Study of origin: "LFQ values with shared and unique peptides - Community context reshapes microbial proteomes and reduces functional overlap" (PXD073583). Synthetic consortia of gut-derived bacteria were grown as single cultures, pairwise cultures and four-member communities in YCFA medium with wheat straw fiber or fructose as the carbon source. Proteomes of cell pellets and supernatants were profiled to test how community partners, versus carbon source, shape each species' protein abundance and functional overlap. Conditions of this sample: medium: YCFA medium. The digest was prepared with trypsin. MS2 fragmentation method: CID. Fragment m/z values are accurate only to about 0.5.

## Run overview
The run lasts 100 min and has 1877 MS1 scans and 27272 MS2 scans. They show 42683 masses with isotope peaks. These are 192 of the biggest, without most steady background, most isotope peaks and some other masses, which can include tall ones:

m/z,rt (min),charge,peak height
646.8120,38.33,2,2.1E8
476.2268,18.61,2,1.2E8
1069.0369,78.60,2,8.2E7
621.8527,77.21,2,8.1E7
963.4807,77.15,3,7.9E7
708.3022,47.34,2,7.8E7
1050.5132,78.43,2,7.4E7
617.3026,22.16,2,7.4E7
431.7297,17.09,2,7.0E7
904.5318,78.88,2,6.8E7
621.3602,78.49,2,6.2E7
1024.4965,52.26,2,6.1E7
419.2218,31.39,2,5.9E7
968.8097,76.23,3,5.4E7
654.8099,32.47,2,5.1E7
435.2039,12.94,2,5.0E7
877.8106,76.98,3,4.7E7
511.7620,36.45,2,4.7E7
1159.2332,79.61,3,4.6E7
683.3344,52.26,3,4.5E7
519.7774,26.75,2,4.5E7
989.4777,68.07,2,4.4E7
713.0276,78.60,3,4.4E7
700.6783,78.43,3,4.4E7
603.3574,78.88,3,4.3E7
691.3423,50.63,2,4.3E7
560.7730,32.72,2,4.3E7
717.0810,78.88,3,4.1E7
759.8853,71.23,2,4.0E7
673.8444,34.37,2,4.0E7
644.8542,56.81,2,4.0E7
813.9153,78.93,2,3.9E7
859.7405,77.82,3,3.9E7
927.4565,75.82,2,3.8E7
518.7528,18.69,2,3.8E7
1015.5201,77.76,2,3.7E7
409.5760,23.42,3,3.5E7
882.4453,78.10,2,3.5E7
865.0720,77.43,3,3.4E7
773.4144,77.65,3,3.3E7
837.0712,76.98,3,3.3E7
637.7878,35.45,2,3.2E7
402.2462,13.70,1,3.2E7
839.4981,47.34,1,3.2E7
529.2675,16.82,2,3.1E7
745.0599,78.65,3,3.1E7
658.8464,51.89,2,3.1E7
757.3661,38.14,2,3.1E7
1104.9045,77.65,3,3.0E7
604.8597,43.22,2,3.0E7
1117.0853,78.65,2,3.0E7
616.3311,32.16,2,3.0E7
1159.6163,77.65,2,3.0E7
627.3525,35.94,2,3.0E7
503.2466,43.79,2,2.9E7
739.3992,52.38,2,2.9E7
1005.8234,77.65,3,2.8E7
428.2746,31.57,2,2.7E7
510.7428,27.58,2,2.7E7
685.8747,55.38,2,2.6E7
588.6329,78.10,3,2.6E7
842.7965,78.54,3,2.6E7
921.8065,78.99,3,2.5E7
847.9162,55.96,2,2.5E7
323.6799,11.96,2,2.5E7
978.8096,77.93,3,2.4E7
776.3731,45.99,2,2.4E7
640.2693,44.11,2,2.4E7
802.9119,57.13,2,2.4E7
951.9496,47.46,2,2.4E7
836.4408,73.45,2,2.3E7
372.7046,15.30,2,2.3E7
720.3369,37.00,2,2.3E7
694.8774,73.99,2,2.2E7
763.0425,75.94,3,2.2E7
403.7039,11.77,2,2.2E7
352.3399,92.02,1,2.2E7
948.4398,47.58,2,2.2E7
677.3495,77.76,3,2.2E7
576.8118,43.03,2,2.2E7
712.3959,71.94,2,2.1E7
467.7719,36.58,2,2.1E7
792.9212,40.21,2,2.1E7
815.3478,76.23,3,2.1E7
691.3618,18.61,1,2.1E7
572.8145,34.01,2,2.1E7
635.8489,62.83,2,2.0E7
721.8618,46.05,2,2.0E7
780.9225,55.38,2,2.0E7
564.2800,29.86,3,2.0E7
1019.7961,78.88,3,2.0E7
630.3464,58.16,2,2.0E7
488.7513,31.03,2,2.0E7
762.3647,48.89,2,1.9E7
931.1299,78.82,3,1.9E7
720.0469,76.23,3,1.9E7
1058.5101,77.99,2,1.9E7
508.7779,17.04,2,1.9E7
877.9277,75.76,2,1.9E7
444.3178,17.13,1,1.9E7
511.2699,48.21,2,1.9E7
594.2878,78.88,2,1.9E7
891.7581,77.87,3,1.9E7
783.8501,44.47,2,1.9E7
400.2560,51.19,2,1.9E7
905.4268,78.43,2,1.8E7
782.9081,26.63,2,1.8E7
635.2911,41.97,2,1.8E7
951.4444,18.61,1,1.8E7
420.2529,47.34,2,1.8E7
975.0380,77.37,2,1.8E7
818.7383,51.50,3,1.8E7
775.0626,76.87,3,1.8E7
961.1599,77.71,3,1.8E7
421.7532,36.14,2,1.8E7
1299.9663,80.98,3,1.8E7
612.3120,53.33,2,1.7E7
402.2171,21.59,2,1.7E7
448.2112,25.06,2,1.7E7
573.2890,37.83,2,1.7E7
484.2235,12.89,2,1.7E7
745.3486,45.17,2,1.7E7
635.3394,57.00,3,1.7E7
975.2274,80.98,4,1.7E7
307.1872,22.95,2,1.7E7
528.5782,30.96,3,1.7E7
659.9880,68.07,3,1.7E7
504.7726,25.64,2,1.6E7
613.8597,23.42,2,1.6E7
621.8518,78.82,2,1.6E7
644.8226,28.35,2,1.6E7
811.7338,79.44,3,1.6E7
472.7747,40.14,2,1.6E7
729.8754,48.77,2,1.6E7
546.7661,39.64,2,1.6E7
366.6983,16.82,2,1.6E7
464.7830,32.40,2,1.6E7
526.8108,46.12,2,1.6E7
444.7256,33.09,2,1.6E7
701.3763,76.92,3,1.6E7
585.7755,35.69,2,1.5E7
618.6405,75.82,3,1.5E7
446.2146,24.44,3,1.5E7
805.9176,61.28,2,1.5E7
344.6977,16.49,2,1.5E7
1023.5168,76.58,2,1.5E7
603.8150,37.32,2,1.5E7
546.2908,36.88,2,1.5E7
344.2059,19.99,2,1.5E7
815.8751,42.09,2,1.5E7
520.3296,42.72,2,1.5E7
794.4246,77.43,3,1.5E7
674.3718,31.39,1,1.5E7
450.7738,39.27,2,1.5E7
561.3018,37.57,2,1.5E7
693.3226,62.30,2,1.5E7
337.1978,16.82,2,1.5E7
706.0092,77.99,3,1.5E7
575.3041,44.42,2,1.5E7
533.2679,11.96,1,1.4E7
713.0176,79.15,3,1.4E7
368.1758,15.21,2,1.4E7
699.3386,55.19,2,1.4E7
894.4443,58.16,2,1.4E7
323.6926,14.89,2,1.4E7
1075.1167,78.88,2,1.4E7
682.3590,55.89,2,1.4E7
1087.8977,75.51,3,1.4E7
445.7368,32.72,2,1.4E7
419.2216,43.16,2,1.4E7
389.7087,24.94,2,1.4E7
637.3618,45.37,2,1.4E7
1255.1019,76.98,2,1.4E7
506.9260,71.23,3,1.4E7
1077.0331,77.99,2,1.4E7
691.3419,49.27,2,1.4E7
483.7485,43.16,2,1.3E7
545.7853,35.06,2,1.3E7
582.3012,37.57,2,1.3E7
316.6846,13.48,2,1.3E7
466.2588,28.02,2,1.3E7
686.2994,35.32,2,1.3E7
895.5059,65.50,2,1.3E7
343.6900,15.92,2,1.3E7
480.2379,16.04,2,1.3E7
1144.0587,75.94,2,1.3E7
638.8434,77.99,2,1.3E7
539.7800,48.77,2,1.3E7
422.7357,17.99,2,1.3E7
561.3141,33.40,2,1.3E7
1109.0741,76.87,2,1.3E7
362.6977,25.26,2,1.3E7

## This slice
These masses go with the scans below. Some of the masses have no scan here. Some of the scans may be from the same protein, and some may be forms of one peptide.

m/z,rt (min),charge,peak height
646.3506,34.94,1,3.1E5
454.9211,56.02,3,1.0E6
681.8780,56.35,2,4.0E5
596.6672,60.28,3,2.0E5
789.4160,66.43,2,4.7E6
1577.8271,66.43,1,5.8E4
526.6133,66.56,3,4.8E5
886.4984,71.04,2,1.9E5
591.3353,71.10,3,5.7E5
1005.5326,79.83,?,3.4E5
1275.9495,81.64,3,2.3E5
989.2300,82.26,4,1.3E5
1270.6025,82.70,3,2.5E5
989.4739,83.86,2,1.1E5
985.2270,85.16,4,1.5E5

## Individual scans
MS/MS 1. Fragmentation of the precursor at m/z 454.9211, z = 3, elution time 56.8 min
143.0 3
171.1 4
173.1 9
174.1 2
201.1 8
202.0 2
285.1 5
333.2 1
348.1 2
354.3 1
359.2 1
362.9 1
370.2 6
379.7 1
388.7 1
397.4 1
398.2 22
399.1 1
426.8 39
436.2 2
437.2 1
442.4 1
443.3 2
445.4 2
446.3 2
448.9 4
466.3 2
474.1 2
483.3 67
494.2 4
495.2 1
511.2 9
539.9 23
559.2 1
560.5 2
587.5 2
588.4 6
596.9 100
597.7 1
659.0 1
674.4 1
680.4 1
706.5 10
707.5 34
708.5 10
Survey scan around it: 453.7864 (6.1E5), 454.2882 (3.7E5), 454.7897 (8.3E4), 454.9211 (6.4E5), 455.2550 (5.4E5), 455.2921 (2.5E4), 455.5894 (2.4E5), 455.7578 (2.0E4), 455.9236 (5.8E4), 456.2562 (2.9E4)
Fragment assignments: 474.1: y4+ | 426.8: y8++ | 483.3: y9++ +L | 539.9: y10++ +I | 596.9: y11++ +N | 171.1: b2+ +GL | 285.1: b3+ +N | 511.2: b5+ +IL | 445.4: b9++ | 143.0: a2+ | 370.2: a4+ | 398.2: b4+ or y7++ | 448.9: p-H2O+++
Best hit: GLNILGAHIDSPR
Estimated probability: 99%
Protein: M18 family aminopeptidase (SAMN02745229_02352, A0A1M5ZKM1, Butyrivibrio fibrisolvens)

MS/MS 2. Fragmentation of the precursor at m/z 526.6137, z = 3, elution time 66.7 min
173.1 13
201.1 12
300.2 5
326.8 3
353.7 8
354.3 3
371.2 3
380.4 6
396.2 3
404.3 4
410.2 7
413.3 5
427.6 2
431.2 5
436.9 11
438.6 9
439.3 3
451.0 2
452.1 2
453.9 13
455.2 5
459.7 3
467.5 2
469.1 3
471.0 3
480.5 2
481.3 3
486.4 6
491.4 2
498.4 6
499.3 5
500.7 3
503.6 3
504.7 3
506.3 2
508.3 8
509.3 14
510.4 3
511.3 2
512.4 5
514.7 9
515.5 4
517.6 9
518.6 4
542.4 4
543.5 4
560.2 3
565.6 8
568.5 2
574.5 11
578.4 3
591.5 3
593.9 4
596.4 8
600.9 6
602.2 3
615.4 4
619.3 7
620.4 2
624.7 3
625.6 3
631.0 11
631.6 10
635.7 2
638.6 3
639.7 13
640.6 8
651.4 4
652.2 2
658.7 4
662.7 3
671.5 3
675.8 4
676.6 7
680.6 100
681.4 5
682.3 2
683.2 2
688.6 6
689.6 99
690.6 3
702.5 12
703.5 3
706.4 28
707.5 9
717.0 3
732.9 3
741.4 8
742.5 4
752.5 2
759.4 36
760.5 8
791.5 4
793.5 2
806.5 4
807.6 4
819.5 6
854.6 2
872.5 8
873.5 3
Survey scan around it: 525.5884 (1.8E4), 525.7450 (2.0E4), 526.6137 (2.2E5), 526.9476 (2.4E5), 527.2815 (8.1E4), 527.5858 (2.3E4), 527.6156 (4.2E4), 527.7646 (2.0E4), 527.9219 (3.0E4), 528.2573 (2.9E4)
Fragment assignments: 486.4: y4+ | 615.4: y5+ +E | 702.5: y6+ +S | 759.4: y7+ +G | 872.5: y8+ +I | 436.9: y8++ | 574.5: y10++ +FQ | 639.7: y11++ +M | 689.6: y12++ +V | 201.1: b2+ +SI | 300.2: b3+ +V | 431.2: b4+ +M | 578.4: b5+ +F | 706.4: b6+ +Q | 819.5: b7+ +I | 438.6: b8++ +G | 741.4: y7-H2O+ | 631.0: y11-H2O++ | 680.6: y12-H2O++ | 413.3: b4-H2O+ | 173.1: a2+ | 703.5: y6+ M+1 | 707.5: b6+ M+1 | 742.5: y7-H2O+ M+1 | 760.5: y7+ M+1 | 873.5: y8+ M+1
Best hit: SIVMFQIGSEPLEK
Estimated probability: 99%
Protein: M18 family aminopeptidase (SAMN02745229_02352, A0A1M5ZKM1, Butyrivibrio fibrisolvens)

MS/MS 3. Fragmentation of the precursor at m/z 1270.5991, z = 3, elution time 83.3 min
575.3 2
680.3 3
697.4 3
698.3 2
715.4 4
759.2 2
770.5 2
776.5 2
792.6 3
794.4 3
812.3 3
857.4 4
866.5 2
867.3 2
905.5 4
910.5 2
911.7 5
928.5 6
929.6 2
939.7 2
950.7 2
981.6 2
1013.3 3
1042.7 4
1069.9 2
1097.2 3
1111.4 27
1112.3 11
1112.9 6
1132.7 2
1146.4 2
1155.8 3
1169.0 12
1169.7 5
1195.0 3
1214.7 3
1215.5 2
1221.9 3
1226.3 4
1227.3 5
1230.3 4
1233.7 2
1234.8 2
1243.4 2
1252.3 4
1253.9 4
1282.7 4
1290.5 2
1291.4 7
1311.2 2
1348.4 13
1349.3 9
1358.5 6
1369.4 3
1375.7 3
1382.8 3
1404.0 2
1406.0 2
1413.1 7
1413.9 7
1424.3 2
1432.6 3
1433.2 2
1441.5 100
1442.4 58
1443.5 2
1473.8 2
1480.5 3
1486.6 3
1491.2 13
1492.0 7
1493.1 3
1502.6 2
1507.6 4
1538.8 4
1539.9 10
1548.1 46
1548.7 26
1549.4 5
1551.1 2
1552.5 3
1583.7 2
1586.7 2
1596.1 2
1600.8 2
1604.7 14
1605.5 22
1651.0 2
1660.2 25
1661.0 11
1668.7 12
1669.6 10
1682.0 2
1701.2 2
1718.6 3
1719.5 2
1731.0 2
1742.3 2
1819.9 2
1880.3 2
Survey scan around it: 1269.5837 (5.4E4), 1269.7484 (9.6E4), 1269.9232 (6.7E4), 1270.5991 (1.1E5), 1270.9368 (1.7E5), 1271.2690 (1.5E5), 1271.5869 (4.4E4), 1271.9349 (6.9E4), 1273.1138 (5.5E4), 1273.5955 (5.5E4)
Fragment assignments: nothing assigned
Best hit: unassigned

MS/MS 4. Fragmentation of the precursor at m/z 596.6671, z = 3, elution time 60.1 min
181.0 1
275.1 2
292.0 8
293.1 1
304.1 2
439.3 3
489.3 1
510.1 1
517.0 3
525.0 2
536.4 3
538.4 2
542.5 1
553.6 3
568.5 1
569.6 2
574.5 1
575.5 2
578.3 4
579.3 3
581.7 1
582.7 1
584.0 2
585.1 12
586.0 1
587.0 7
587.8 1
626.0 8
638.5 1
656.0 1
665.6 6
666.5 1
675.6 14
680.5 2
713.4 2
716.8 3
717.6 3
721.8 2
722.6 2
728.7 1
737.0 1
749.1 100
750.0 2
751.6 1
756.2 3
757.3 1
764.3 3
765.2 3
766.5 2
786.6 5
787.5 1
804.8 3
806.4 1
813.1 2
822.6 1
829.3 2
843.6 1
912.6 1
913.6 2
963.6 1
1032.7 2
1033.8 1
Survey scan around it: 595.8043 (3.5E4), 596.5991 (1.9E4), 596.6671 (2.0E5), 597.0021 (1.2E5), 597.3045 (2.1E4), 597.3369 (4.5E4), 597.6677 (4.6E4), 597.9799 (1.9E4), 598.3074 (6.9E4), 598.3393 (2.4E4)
Fragment assignments: 517.0: y10++ | 626.0: y12++ +AM(ox) | 675.6: y13++ +V | 749.1: y14++ +F | 292.0: b2+ +YQ | 439.3: b3+ +F | 756.2: b6+ +VAM(ox) | 713.4: b13-H2O++ | 757.3: b6+ M+1
Best hit: YQFVAM(ox)PLALHGVVVK
Estimated probability: 99%
Protein: M18 family aminopeptidase (SAMN02745229_02352, A0A1M5ZKM1, Butyrivibrio fibrisolvens)

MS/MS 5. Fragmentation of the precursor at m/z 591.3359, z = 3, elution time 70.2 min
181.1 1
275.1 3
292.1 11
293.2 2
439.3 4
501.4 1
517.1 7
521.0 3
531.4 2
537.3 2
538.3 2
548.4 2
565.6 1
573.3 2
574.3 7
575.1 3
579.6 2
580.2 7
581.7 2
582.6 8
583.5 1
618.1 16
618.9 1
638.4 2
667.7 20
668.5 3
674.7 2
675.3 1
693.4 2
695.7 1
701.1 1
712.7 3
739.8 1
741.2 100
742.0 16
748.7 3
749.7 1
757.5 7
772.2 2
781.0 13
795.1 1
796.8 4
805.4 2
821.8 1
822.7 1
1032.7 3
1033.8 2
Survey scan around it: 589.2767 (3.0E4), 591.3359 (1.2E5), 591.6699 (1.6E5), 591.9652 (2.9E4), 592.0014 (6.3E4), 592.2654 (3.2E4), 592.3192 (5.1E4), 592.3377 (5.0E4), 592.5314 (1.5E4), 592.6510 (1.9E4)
Against scan 4, the neutral mass is about 15.99 Da lighter. Recurring here: that scan's b2+, b3+ and y10++. Moved by the same mass, divided by the ion's charge: that scan's y12++ to 618.1, y13++ to 667.7, y14++ to 741.2.
Fragment assignments: 1032.7: y10+ | 517.1: y10++ | 582.6: y11++ +M | 618.1: y12++ +A | 667.7: y13++ +V | 741.2: y14++ +F | 292.1: b2+ +YQ | 439.3: b3+ +F | 538.3: b4+ +V | 1033.8: y10+ M+1
Best hit: YQFVAMPLALHGVVVK
Estimated probability: 99%
Protein: M18 family aminopeptidase (SAMN02745229_02352, A0A1M5ZKM1, Butyrivibrio fibrisolvens)

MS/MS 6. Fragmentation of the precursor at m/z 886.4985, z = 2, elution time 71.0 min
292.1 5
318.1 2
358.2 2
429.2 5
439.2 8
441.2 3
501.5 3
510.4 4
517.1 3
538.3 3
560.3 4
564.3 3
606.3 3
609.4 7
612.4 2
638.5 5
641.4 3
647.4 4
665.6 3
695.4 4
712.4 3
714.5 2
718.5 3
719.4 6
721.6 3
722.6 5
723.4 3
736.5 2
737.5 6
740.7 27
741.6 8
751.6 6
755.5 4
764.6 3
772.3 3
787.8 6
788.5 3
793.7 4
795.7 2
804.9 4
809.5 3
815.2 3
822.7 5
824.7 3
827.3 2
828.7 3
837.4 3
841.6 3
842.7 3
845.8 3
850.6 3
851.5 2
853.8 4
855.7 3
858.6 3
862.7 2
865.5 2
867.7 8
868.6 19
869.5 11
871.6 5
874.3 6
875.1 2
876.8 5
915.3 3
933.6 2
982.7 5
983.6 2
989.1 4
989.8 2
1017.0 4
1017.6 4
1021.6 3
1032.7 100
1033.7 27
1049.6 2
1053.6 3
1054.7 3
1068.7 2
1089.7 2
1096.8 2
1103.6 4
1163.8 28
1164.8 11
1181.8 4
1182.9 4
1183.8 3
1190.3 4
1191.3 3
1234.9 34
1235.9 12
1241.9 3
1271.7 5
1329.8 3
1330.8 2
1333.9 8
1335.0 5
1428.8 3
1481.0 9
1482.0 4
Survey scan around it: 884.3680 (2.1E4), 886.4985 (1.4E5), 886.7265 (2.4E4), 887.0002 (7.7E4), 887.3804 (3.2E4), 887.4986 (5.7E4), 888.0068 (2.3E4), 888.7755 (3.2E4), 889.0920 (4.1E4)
Same neutral mass as scan 5, in a different charge state. Shared peaks include that scan's b3+, b4+ and y10+.
Fragment assignments: 501.5: y5+ | 638.5: y6+ +H | 751.6: y7+ +L | 1032.7: y10+ +PLA | 1163.8: y11+ +M | 1234.9: y12+ +A | 1333.9: y13+ +V | 1481.0: y14+ +F | 439.2: b3+ +YQF | 538.3: b4+ +V | 609.4: b5+ +A | 1021.6: b9+ | 1271.7: b11+ +LH | 933.6: b8-NH3+ | 510.4: a4+ | 712.4: a6+ | 809.5: a7+ | 1033.7: y10+ M+1 | 1164.8: y11+ M+1 | 1235.9: y12+ M+1 | 1335.0: y13+ M+1 | 1482.0: y14+ M+1
Best hit: YQFVAMPLALHGVVVK
Estimated probability: 99%
Protein: M18 family aminopeptidase (SAMN02745229_02352, A0A1M5ZKM1, Butyrivibrio fibrisolvens)

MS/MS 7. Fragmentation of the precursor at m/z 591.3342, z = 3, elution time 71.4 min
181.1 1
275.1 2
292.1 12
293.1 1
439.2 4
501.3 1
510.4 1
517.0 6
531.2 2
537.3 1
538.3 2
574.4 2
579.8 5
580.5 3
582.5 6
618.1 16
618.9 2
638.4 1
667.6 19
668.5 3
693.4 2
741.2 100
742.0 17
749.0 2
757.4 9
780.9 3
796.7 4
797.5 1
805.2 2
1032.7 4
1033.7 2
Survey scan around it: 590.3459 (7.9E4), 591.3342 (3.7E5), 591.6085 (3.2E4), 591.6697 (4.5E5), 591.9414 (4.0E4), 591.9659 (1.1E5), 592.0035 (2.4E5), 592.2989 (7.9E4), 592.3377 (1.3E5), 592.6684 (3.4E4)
The same neutral mass as scan 6, in a different charge state and at about the same time. The peaks in common include that scan's b3+, b4+, y6+ and y10+.
Fragment assignments: 638.4: y6+ | 1032.7: y10+ | 517.0: y10++ | 582.5: y11++ +M | 618.1: y12++ +A | 667.6: y13++ +V | 741.2: y14++ +F | 292.1: b2+ +YQ | 439.2: b3+ +F | 538.3: b4+ +V | 1033.7: y10+ M+1
Best hit: YQFVAMPLALHGVVVK
Estimated probability: 99%
Protein: M18 family aminopeptidase (SAMN02745229_02352, A0A1M5ZKM1, Butyrivibrio fibrisolvens)

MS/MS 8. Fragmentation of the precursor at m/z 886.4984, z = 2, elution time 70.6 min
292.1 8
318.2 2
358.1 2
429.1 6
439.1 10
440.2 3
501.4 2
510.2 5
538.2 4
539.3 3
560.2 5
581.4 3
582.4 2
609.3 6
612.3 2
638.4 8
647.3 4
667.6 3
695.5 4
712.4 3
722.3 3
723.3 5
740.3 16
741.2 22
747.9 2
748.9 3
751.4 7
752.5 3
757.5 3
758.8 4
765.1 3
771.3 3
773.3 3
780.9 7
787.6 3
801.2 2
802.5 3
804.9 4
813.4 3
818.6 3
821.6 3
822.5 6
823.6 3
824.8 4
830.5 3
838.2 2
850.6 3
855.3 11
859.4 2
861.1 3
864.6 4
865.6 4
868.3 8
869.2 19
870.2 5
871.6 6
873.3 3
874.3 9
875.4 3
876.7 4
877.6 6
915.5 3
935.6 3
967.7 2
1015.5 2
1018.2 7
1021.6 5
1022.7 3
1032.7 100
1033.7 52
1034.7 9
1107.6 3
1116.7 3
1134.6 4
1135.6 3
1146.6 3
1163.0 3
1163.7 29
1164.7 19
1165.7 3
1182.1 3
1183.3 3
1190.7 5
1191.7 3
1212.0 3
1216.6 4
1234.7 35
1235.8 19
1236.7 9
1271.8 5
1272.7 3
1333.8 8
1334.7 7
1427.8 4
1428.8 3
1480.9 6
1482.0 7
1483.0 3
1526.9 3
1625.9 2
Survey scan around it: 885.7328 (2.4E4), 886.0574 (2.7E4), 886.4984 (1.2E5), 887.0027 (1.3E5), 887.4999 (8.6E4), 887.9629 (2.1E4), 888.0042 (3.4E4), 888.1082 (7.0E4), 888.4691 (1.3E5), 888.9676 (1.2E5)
Same precursor as scan 6 and at about the same time. Recurring here: that scan's y5+, y6+, y7+, y10+, y11+, y12+, y13+ and y14+.
Fragment assignments: 501.4: y5+ | 638.4: y6+ +H | 751.4: y7+ +L | 822.5: y8+ +A | 935.6: y9+ +L | 1032.7: y10+ +P | 1163.7: y11+ +M | 1234.7: y12+ +A | 1333.8: y13+ +V | 1480.9: y14+ +F | 741.2: y14++ | 292.1: b2+ +YQ | 439.1: b3+ +F | 538.2: b4+ +V | 609.3: b5+ +A | 740.3: b6+ +M | 1134.6: b10+ | 1271.8: b11+ +H | 1427.8: b13+ +GV | 1526.9: b14+ +V | 1625.9: b15+ +V | 1146.6: y11-NH3+ | 722.3: b6-H2O+ | 723.3: b6-NH3+ | 510.2: a4+ | 581.4: a5+ | 440.2: b3+ M+1 | 752.5: y7+ M+1 | 823.6: y8+ M+1 | 1033.7: y10+ M+1 | 1135.6: b10+ M+1 | 1164.7: y11+ M+1 | 1235.8: y12+ M+1 | 1272.7: b11+ M+1 | 1334.7: y13+ M+1 | 1428.8: b13+ M+1 | 1482.0: y14+ M+1
Best hit: YQFVAMPLALHGVVVK
Estimated probability: 99%
Protein: M18 family aminopeptidase (SAMN02745229_02352, A0A1M5ZKM1, Butyrivibrio fibrisolvens)

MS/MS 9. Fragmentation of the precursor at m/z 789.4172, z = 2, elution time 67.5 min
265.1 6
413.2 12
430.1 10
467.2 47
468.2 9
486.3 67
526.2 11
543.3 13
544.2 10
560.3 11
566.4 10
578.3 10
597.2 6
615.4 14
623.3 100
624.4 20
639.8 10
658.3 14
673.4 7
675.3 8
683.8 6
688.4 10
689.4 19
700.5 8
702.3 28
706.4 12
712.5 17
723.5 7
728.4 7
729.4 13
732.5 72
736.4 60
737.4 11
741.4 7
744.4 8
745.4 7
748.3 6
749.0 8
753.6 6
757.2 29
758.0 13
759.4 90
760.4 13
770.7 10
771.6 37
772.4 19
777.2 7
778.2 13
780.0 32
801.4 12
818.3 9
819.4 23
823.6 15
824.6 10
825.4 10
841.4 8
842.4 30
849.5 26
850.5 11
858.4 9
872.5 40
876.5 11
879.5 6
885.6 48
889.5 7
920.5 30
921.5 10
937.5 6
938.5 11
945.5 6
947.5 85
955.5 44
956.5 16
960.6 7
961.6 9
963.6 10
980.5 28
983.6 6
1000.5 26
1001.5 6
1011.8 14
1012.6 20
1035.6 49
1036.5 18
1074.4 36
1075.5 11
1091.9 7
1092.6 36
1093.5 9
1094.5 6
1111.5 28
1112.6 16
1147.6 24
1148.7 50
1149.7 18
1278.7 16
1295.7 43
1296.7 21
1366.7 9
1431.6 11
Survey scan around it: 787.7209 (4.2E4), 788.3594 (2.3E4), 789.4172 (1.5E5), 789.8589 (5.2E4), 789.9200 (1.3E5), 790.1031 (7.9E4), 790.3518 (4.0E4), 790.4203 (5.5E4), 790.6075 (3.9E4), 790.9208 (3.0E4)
Same neutral mass as scan 2, in a different charge state. Shared peaks include scan 2's b6+, b7+, y4+, y5+, y6+, y7+, y8+ and y11++.
Fragment assignments: 486.3: y4+ | 615.4: y5+ +E | 702.3: y6+ +S | 759.4: y7+ +G | 872.5: y8+ +I | 1000.5: y9+ +Q | 1147.6: y10+ +F | 1278.7: y11+ +M | 639.8: y11++ | 578.3: b5+ | 706.4: b6+ +Q | 819.4: b7+ +I | 876.5: b8+ +G | 963.6: b9+ +S | 1092.6: b10+ +E | 1431.6: b13+ +PLE | 597.2: y5-H2O+ | 741.4: y7-H2O+ | 983.6: y9-NH3+ | 413.2: b4-H2O+ | 560.3: b5-H2O+ | 688.4: b6-H2O+ | 801.4: b7-H2O+ | 858.4: b8-H2O+ | 945.5: b9-H2O+ | 689.4: b6-NH3+ or y12++ | 780.0: p-H2O++ | 760.4: y7+ M+1 | 1001.5: y9+ M+1 | 1093.5: b10+ M+1
Best hit: SIVMFQIGSEPLEK
Estimated probability: 99%
Protein: M18 family aminopeptidase (SAMN02745229_02352, A0A1M5ZKM1, Butyrivibrio fibrisolvens)

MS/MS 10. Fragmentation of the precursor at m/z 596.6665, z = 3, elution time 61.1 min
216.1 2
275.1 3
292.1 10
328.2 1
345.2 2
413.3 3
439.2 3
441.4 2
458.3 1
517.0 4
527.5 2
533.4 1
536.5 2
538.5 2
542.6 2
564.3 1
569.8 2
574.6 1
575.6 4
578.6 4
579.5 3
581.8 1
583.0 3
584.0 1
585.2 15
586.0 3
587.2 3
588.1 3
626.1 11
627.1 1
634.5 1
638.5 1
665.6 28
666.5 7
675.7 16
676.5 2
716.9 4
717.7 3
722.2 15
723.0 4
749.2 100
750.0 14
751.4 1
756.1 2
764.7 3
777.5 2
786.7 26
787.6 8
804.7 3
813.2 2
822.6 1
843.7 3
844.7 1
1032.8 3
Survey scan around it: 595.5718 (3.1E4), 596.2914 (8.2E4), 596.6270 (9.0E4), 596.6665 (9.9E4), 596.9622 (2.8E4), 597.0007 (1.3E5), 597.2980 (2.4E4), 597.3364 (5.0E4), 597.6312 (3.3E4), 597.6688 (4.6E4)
The same precursor as scan 4. The peaks in common include that scan's b2+, b3+, y10++, y12++, y13++ and y14++.
Fragment assignments: 1032.8: y10+ | 517.0: y10++ | 626.1: y12++ +AM(ox) | 675.7: y13++ +V | 749.2: y14++ +F | 292.1: b2+ +YQ | 439.2: b3+ +F | 722.2: b13++
Best hit: YQFVAM(ox)PLALHGVVVK
Estimated probability: 99%
Protein: M18 family aminopeptidase (SAMN02745229_02352, A0A1M5ZKM1, Butyrivibrio fibrisolvens)

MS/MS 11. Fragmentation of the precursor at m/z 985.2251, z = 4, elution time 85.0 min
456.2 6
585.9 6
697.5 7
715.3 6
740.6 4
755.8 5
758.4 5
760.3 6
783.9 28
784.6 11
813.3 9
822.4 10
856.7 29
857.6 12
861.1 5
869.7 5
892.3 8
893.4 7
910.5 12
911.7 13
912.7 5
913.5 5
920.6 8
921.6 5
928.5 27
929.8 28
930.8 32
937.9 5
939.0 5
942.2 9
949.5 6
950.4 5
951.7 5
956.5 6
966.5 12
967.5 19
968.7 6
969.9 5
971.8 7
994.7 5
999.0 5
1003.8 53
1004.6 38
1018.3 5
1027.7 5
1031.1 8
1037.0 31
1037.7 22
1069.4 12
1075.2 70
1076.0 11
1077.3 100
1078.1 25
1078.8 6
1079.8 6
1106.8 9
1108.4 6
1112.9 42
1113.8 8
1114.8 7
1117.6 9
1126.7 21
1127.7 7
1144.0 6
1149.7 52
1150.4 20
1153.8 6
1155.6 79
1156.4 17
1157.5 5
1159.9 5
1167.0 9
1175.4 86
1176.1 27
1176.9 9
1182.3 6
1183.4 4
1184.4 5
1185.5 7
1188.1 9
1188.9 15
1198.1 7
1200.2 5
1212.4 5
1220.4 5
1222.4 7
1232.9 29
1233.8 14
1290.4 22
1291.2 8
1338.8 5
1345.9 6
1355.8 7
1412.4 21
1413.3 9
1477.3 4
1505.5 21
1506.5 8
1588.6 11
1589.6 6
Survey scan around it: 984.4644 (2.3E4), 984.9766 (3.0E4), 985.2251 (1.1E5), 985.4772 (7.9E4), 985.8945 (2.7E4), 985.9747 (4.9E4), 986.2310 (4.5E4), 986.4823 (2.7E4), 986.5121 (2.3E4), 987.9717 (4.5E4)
Fragment assignments: 920.6: y8+ | 856.7: y15++ | 1077.3: y18++ +FFF | 1126.7: y19++ +V | 1175.4: y20++ +P | 783.9: y20+++ | 1232.9: y21++ +D | 822.4: y21+++ | 1290.4: y22++ +D | 1412.4: y24++ +DE | 1505.5: y26++ +GE | 1037.0: y27+++ +V | 1075.2: y28+++ +N | 1112.9: y29+++ +L | 1155.6: y30+++ +Q | 715.3: b7+ | 928.5: b9+ +NV | 1588.6: b15+ | 966.5: b18++ +PVF | 760.3: y6-H2O+ | 1117.6: y19-H2O++ | 456.2: b5-H2O+ | 910.5: b9-H2O+ | 967.5: b10-H2O+ | 1003.8: y17++ or y26+++ | 921.6: y8+ M+1 | 1589.6: b15+ M+1
Best hit: DGTTVQLNVGEDEDDPVFFFSDLLIHLAAEQMDKK at M+1
Estimated probability: 70%
Next best: DGTTVQLNVGEDEDDPVFFFSDLLIHLAAEQ(deam)MDKK, 10%; other, 20%
Protein: M18 family aminopeptidase (SAMN02745229_02352, A0A1M5ZKM1, Butyrivibrio fibrisolvens), if the peptide is right

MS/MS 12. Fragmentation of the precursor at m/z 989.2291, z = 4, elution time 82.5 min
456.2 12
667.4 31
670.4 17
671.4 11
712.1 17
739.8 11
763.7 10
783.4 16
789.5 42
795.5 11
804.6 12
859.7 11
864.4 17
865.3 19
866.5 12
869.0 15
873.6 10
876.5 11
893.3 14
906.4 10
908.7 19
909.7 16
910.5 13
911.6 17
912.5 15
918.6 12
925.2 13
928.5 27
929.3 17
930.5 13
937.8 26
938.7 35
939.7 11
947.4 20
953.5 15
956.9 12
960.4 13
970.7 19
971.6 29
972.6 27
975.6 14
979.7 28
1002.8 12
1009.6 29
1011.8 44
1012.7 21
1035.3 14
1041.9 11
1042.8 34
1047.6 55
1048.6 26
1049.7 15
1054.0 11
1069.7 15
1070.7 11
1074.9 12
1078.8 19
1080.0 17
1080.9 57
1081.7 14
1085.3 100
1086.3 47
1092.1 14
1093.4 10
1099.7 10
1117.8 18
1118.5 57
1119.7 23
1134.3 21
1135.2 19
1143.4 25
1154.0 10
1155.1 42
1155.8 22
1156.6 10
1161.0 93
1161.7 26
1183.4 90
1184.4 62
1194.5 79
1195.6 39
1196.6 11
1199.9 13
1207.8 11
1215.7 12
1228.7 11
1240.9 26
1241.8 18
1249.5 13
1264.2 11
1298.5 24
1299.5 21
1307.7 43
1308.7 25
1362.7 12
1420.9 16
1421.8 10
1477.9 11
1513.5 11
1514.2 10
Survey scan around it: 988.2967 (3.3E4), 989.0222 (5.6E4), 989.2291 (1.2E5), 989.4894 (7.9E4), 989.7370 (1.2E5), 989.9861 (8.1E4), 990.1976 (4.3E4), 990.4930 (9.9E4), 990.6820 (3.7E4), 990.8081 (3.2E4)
Fragment assignments: 865.3: y7+ | 1011.8: y17++ | 1085.3: y18++ +F | 1183.4: y20++ +PV | 789.5: y20+++ | 1240.9: y21++ +D | 1298.5: y22++ +D | 1362.7: y23++ +E | 1513.5: y26++ +GED | 1161.0: y30+++ | 928.5: b9+ | 456.2: b5-H2O+ | 866.5: y7+ M+1 | 929.3: b9+ M+1
Best hit: DGTTVQLNVGEDEDDPVFFFSDLLIHLAAEQM(ox)DKK at M+1
Estimated probability: 95%
Protein: M18 family aminopeptidase (SAMN02745229_02352, A0A1M5ZKM1, Butyrivibrio fibrisolvens)

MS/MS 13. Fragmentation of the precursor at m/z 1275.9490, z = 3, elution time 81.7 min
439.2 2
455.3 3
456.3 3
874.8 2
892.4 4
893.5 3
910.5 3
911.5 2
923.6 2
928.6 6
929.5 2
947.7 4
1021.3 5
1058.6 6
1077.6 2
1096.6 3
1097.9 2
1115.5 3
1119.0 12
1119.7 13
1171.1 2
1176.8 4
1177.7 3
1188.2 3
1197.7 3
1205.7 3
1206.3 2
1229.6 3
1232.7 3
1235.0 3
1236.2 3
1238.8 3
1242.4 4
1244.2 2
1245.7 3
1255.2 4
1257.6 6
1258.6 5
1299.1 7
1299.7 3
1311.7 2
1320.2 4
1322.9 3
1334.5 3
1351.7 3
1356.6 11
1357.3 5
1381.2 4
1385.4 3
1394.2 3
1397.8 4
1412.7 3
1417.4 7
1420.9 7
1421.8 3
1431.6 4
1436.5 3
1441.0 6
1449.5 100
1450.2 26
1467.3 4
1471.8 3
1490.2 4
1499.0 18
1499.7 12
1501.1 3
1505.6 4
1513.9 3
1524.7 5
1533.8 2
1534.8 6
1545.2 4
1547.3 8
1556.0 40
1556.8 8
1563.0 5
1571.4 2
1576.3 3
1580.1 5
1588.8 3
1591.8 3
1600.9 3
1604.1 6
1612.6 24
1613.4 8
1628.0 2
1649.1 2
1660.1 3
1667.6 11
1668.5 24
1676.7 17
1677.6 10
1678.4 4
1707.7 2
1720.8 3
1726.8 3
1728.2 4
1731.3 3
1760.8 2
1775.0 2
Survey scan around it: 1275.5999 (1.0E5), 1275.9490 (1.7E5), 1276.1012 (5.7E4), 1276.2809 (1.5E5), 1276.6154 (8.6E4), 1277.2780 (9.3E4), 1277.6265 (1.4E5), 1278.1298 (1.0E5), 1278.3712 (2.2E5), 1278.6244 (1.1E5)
Fragment assignments: 1513.9: y13+ | 1600.9: y14+ +S | 1119.7: y19++ | 1356.6: y23++ | 1449.5: y25++ +GE | 1499.0: y26++ +V | 1556.0: y27++ +N | 1612.6: y28++ +L | 1676.7: y29++ +Q | 928.6: b9+ | 1229.6: b12+ +GED | 1588.8: b15+ +EDD | 1547.3: y27-H2O++ | 910.5: b9-H2O+ | 1667.6: b16-H2O+ or y29-H2O++ | 929.5: b9+ M+1
Best hit: DGTTVQLNVGEDEDDPVFFFSDLLIHLAAEQ(deam)M(ox)DK
Estimated probability: 60%
Next best: DGTTVQLNVGEDEDDPVFFFSDLLIHLAAEQM(ox)DK at M+1, 25%; other, 15%
Protein: M18 family aminopeptidase (SAMN02745229_02352, A0A1M5ZKM1, Butyrivibrio fibrisolvens)

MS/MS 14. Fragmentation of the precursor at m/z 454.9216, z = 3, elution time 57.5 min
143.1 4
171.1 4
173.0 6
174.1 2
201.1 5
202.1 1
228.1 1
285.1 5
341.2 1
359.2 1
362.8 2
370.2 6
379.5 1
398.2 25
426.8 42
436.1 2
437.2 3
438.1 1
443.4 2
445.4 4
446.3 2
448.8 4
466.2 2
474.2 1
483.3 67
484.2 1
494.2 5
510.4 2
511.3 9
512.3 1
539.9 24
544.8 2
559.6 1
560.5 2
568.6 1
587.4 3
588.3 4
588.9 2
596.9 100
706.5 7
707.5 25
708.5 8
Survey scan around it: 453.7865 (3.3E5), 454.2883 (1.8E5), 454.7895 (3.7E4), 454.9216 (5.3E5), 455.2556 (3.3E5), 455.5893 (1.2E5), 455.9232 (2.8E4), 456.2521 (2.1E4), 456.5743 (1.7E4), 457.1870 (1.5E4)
Same precursor as scan 1. Recurring here: scan 1's b2+, b3+, b5+, b9++, y8++, y9++, y10++ and y11++.
Fragment assignments: 587.4: y5+ | 426.8: y8++ +GAH | 483.3: y9++ +L | 539.9: y10++ +I | 596.9: y11++ +N | 171.1: b2+ +GL | 285.1: b3+ +N | 511.3: b5+ +IL | 445.4: b9++ | 370.2: a4+ | 398.2: b4+ or y7++ | 512.3: b5+ M+1
Best hit: GLNILGAHIDSPR
Estimated probability: 99%
Protein: M18 family aminopeptidase (SAMN02745229_02352, A0A1M5ZKM1, Butyrivibrio fibrisolvens)

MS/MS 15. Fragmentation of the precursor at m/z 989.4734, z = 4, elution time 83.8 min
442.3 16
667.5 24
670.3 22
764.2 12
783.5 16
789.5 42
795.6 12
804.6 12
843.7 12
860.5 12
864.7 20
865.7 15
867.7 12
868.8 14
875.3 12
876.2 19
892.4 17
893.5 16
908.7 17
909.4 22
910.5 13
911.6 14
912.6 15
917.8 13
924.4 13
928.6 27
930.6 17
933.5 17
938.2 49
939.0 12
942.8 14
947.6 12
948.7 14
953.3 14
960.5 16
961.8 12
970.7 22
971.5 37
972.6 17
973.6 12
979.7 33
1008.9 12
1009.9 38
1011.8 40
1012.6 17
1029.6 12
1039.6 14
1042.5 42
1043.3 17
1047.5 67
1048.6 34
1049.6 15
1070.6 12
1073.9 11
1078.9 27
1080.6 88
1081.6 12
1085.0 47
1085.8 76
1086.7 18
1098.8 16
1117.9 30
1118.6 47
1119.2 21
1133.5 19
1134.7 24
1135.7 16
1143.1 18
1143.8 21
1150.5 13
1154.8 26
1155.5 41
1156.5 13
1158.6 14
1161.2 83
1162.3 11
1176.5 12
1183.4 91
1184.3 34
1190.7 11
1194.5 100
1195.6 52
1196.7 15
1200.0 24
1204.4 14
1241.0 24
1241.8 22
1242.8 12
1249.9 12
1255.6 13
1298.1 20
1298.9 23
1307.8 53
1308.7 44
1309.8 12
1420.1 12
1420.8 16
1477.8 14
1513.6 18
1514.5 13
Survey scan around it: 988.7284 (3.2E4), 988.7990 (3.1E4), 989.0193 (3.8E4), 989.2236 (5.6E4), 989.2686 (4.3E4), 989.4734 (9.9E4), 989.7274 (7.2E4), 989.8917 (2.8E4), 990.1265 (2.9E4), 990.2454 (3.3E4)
Fragment assignments: 938.2: y16++ | 1011.8: y17++ +F | 1085.0: y18++ +F | 1134.7: y19++ +V | 1183.4: y20++ +P | 789.5: y20+++ | 1241.0: y21++ +D | 1298.1: y22++ +D | 1420.1: y24++ +DE | 1513.6: y26++ +GE | 1042.5: y27+++ +V | 1080.6: y28+++ +N | 928.6: b9+
Best hit: DGTTVQLNVGEDEDDPVFFFSDLLIHLAAEQM(ox)DKK at M+2
Estimated probability: 40%
Next best: DGTTVQLN(deam)VGEDEDDPVFFFSDLLIHLAAEQM(ox)DKK at M+1, 35%; DGTTVQ(deam)LNVGEDEDDPVFFFSDLLIHLAAEQM(ox)DKK at M+1, 10%; other, 15%
Protein: M18 family aminopeptidase (SAMN02745229_02352, A0A1M5ZKM1, Butyrivibrio fibrisolvens)

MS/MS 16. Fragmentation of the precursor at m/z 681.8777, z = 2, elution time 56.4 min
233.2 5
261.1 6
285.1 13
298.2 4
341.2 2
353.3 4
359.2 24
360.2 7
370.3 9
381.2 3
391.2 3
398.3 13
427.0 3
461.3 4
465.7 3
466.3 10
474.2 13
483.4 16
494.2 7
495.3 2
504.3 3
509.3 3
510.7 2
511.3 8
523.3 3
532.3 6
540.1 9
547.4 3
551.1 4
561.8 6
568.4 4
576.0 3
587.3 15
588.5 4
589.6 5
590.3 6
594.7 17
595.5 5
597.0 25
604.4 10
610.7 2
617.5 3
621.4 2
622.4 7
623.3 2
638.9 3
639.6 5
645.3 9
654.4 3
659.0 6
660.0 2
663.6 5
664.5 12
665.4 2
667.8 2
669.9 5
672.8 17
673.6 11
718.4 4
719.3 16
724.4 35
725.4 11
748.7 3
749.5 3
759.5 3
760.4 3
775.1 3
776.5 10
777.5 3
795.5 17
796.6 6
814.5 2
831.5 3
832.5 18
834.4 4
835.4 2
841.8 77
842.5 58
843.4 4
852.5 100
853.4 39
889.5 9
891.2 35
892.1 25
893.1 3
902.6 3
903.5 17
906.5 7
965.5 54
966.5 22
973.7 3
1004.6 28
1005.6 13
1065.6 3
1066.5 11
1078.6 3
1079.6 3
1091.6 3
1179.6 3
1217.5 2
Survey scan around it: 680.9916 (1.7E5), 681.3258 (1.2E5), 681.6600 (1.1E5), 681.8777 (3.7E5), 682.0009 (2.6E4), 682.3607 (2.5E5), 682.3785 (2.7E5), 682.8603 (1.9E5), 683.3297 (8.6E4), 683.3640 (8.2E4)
The same neutral mass as scan 1, in a different charge state and at about the same time. Recurring here: that scan's b3+, b5+, y4+, y10++ and y11++.
Fragment assignments: 359.2: y3+ +SPR | 474.2: y4+ +D | 587.3: y5+ +I | 724.4: y6+ +H | 795.5: y7+ +A | 852.5: y8+ +G | 965.5: y9+ +L | 1078.6: y10+ +I | 540.1: y10++ | 597.0: y11++ +N | 285.1: b3+ +GLN | 511.3: b5+ +IL | 568.4: b6+ +G | 776.5: b8+ +AH | 889.5: b9+ +I | 1004.6: b10+ +D | 1091.6: b11+ +S | 341.2: y3-H2O+ | 834.4: y8-H2O+ | 381.2: b4-NH3+ | 621.4: b7-H2O+ | 622.4: b7-NH3+ | 759.5: b8-NH3+ | 370.3: a4+ | 398.3: b4+ or y7++ | 483.4: y9++ or a5+ | 672.8: p-H2O++ | 360.2: y3+ M+1 | 588.5: y5+ M+1 | 623.3: b7-NH3+ M+1 | 725.4: y6+ M+1 | 796.6: y7+ M+1 | 853.4: y8+ M+1 | 966.5: y9+ M+1 | 1005.6: b10+ M+1 | 1079.6: y10+ M+1
Best hit: GLNILGAHIDSPR
Estimated probability: 99%
Protein: M18 family aminopeptidase (SAMN02745229_02352, A0A1M5ZKM1, Butyrivibrio fibrisolvens)

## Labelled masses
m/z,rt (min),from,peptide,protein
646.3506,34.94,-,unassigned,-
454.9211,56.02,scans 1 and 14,GLNILGAHIDSPR,M18 family aminopeptidase (A0A1M5ZKM1)
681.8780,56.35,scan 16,GLNILGAHIDSPR,M18 family aminopeptidase (A0A1M5ZKM1)
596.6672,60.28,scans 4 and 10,YQFVAM(ox)PLALHGVVVK,M18 family aminopeptidase (A0A1M5ZKM1)
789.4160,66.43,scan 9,SIVMFQIGSEPLEK,M18 family aminopeptidase (A0A1M5ZKM1)
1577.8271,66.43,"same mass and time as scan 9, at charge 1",SIVMFQIGSEPLEK,M18 family aminopeptidase (A0A1M5ZKM1)
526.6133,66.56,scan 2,SIVMFQIGSEPLEK,M18 family aminopeptidase (A0A1M5ZKM1)
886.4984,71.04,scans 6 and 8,YQFVAMPLALHGVVVK,M18 family aminopeptidase (A0A1M5ZKM1)
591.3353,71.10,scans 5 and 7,YQFVAMPLALHGVVVK,M18 family aminopeptidase (A0A1M5ZKM1)
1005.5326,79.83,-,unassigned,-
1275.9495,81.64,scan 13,DGTTVQLNVGEDEDDPVFFFSDLLIHLAAEQ(deam)M(ox)DK (uncertain),M18 family aminopeptidase (A0A1M5ZKM1)
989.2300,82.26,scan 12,DGTTVQLNVGEDEDDPVFFFSDLLIHLAAEQM(ox)DKK at M+1,M18 family aminopeptidase (A0A1M5ZKM1)
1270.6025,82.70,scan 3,unassigned,-
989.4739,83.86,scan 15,DGTTVQLNVGEDEDDPVFFFSDLLIHLAAEQM(ox)DKK at M+2 (uncertain),M18 family aminopeptidase (A0A1M5ZKM1)
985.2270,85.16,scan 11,DGTTVQLNVGEDEDDPVFFFSDLLIHLAAEQMDKK at M+1 (uncertain),"M18 family aminopeptidase (A0A1M5ZKM1), if the peptide is right"

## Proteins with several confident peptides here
- Scans 1, 2, 4, 5, 6, 7, 8, 9, 10, 12, 13, 14, 15 and 16: 5 peptides of M18 family aminopeptidase (SAMN02745229_02352, A0A1M5ZKM1, Butyrivibrio fibrisolvens). These scans cover residues 78-104, 132-147 and 149-183 of its 497 residues. Scan 11 may belong here too.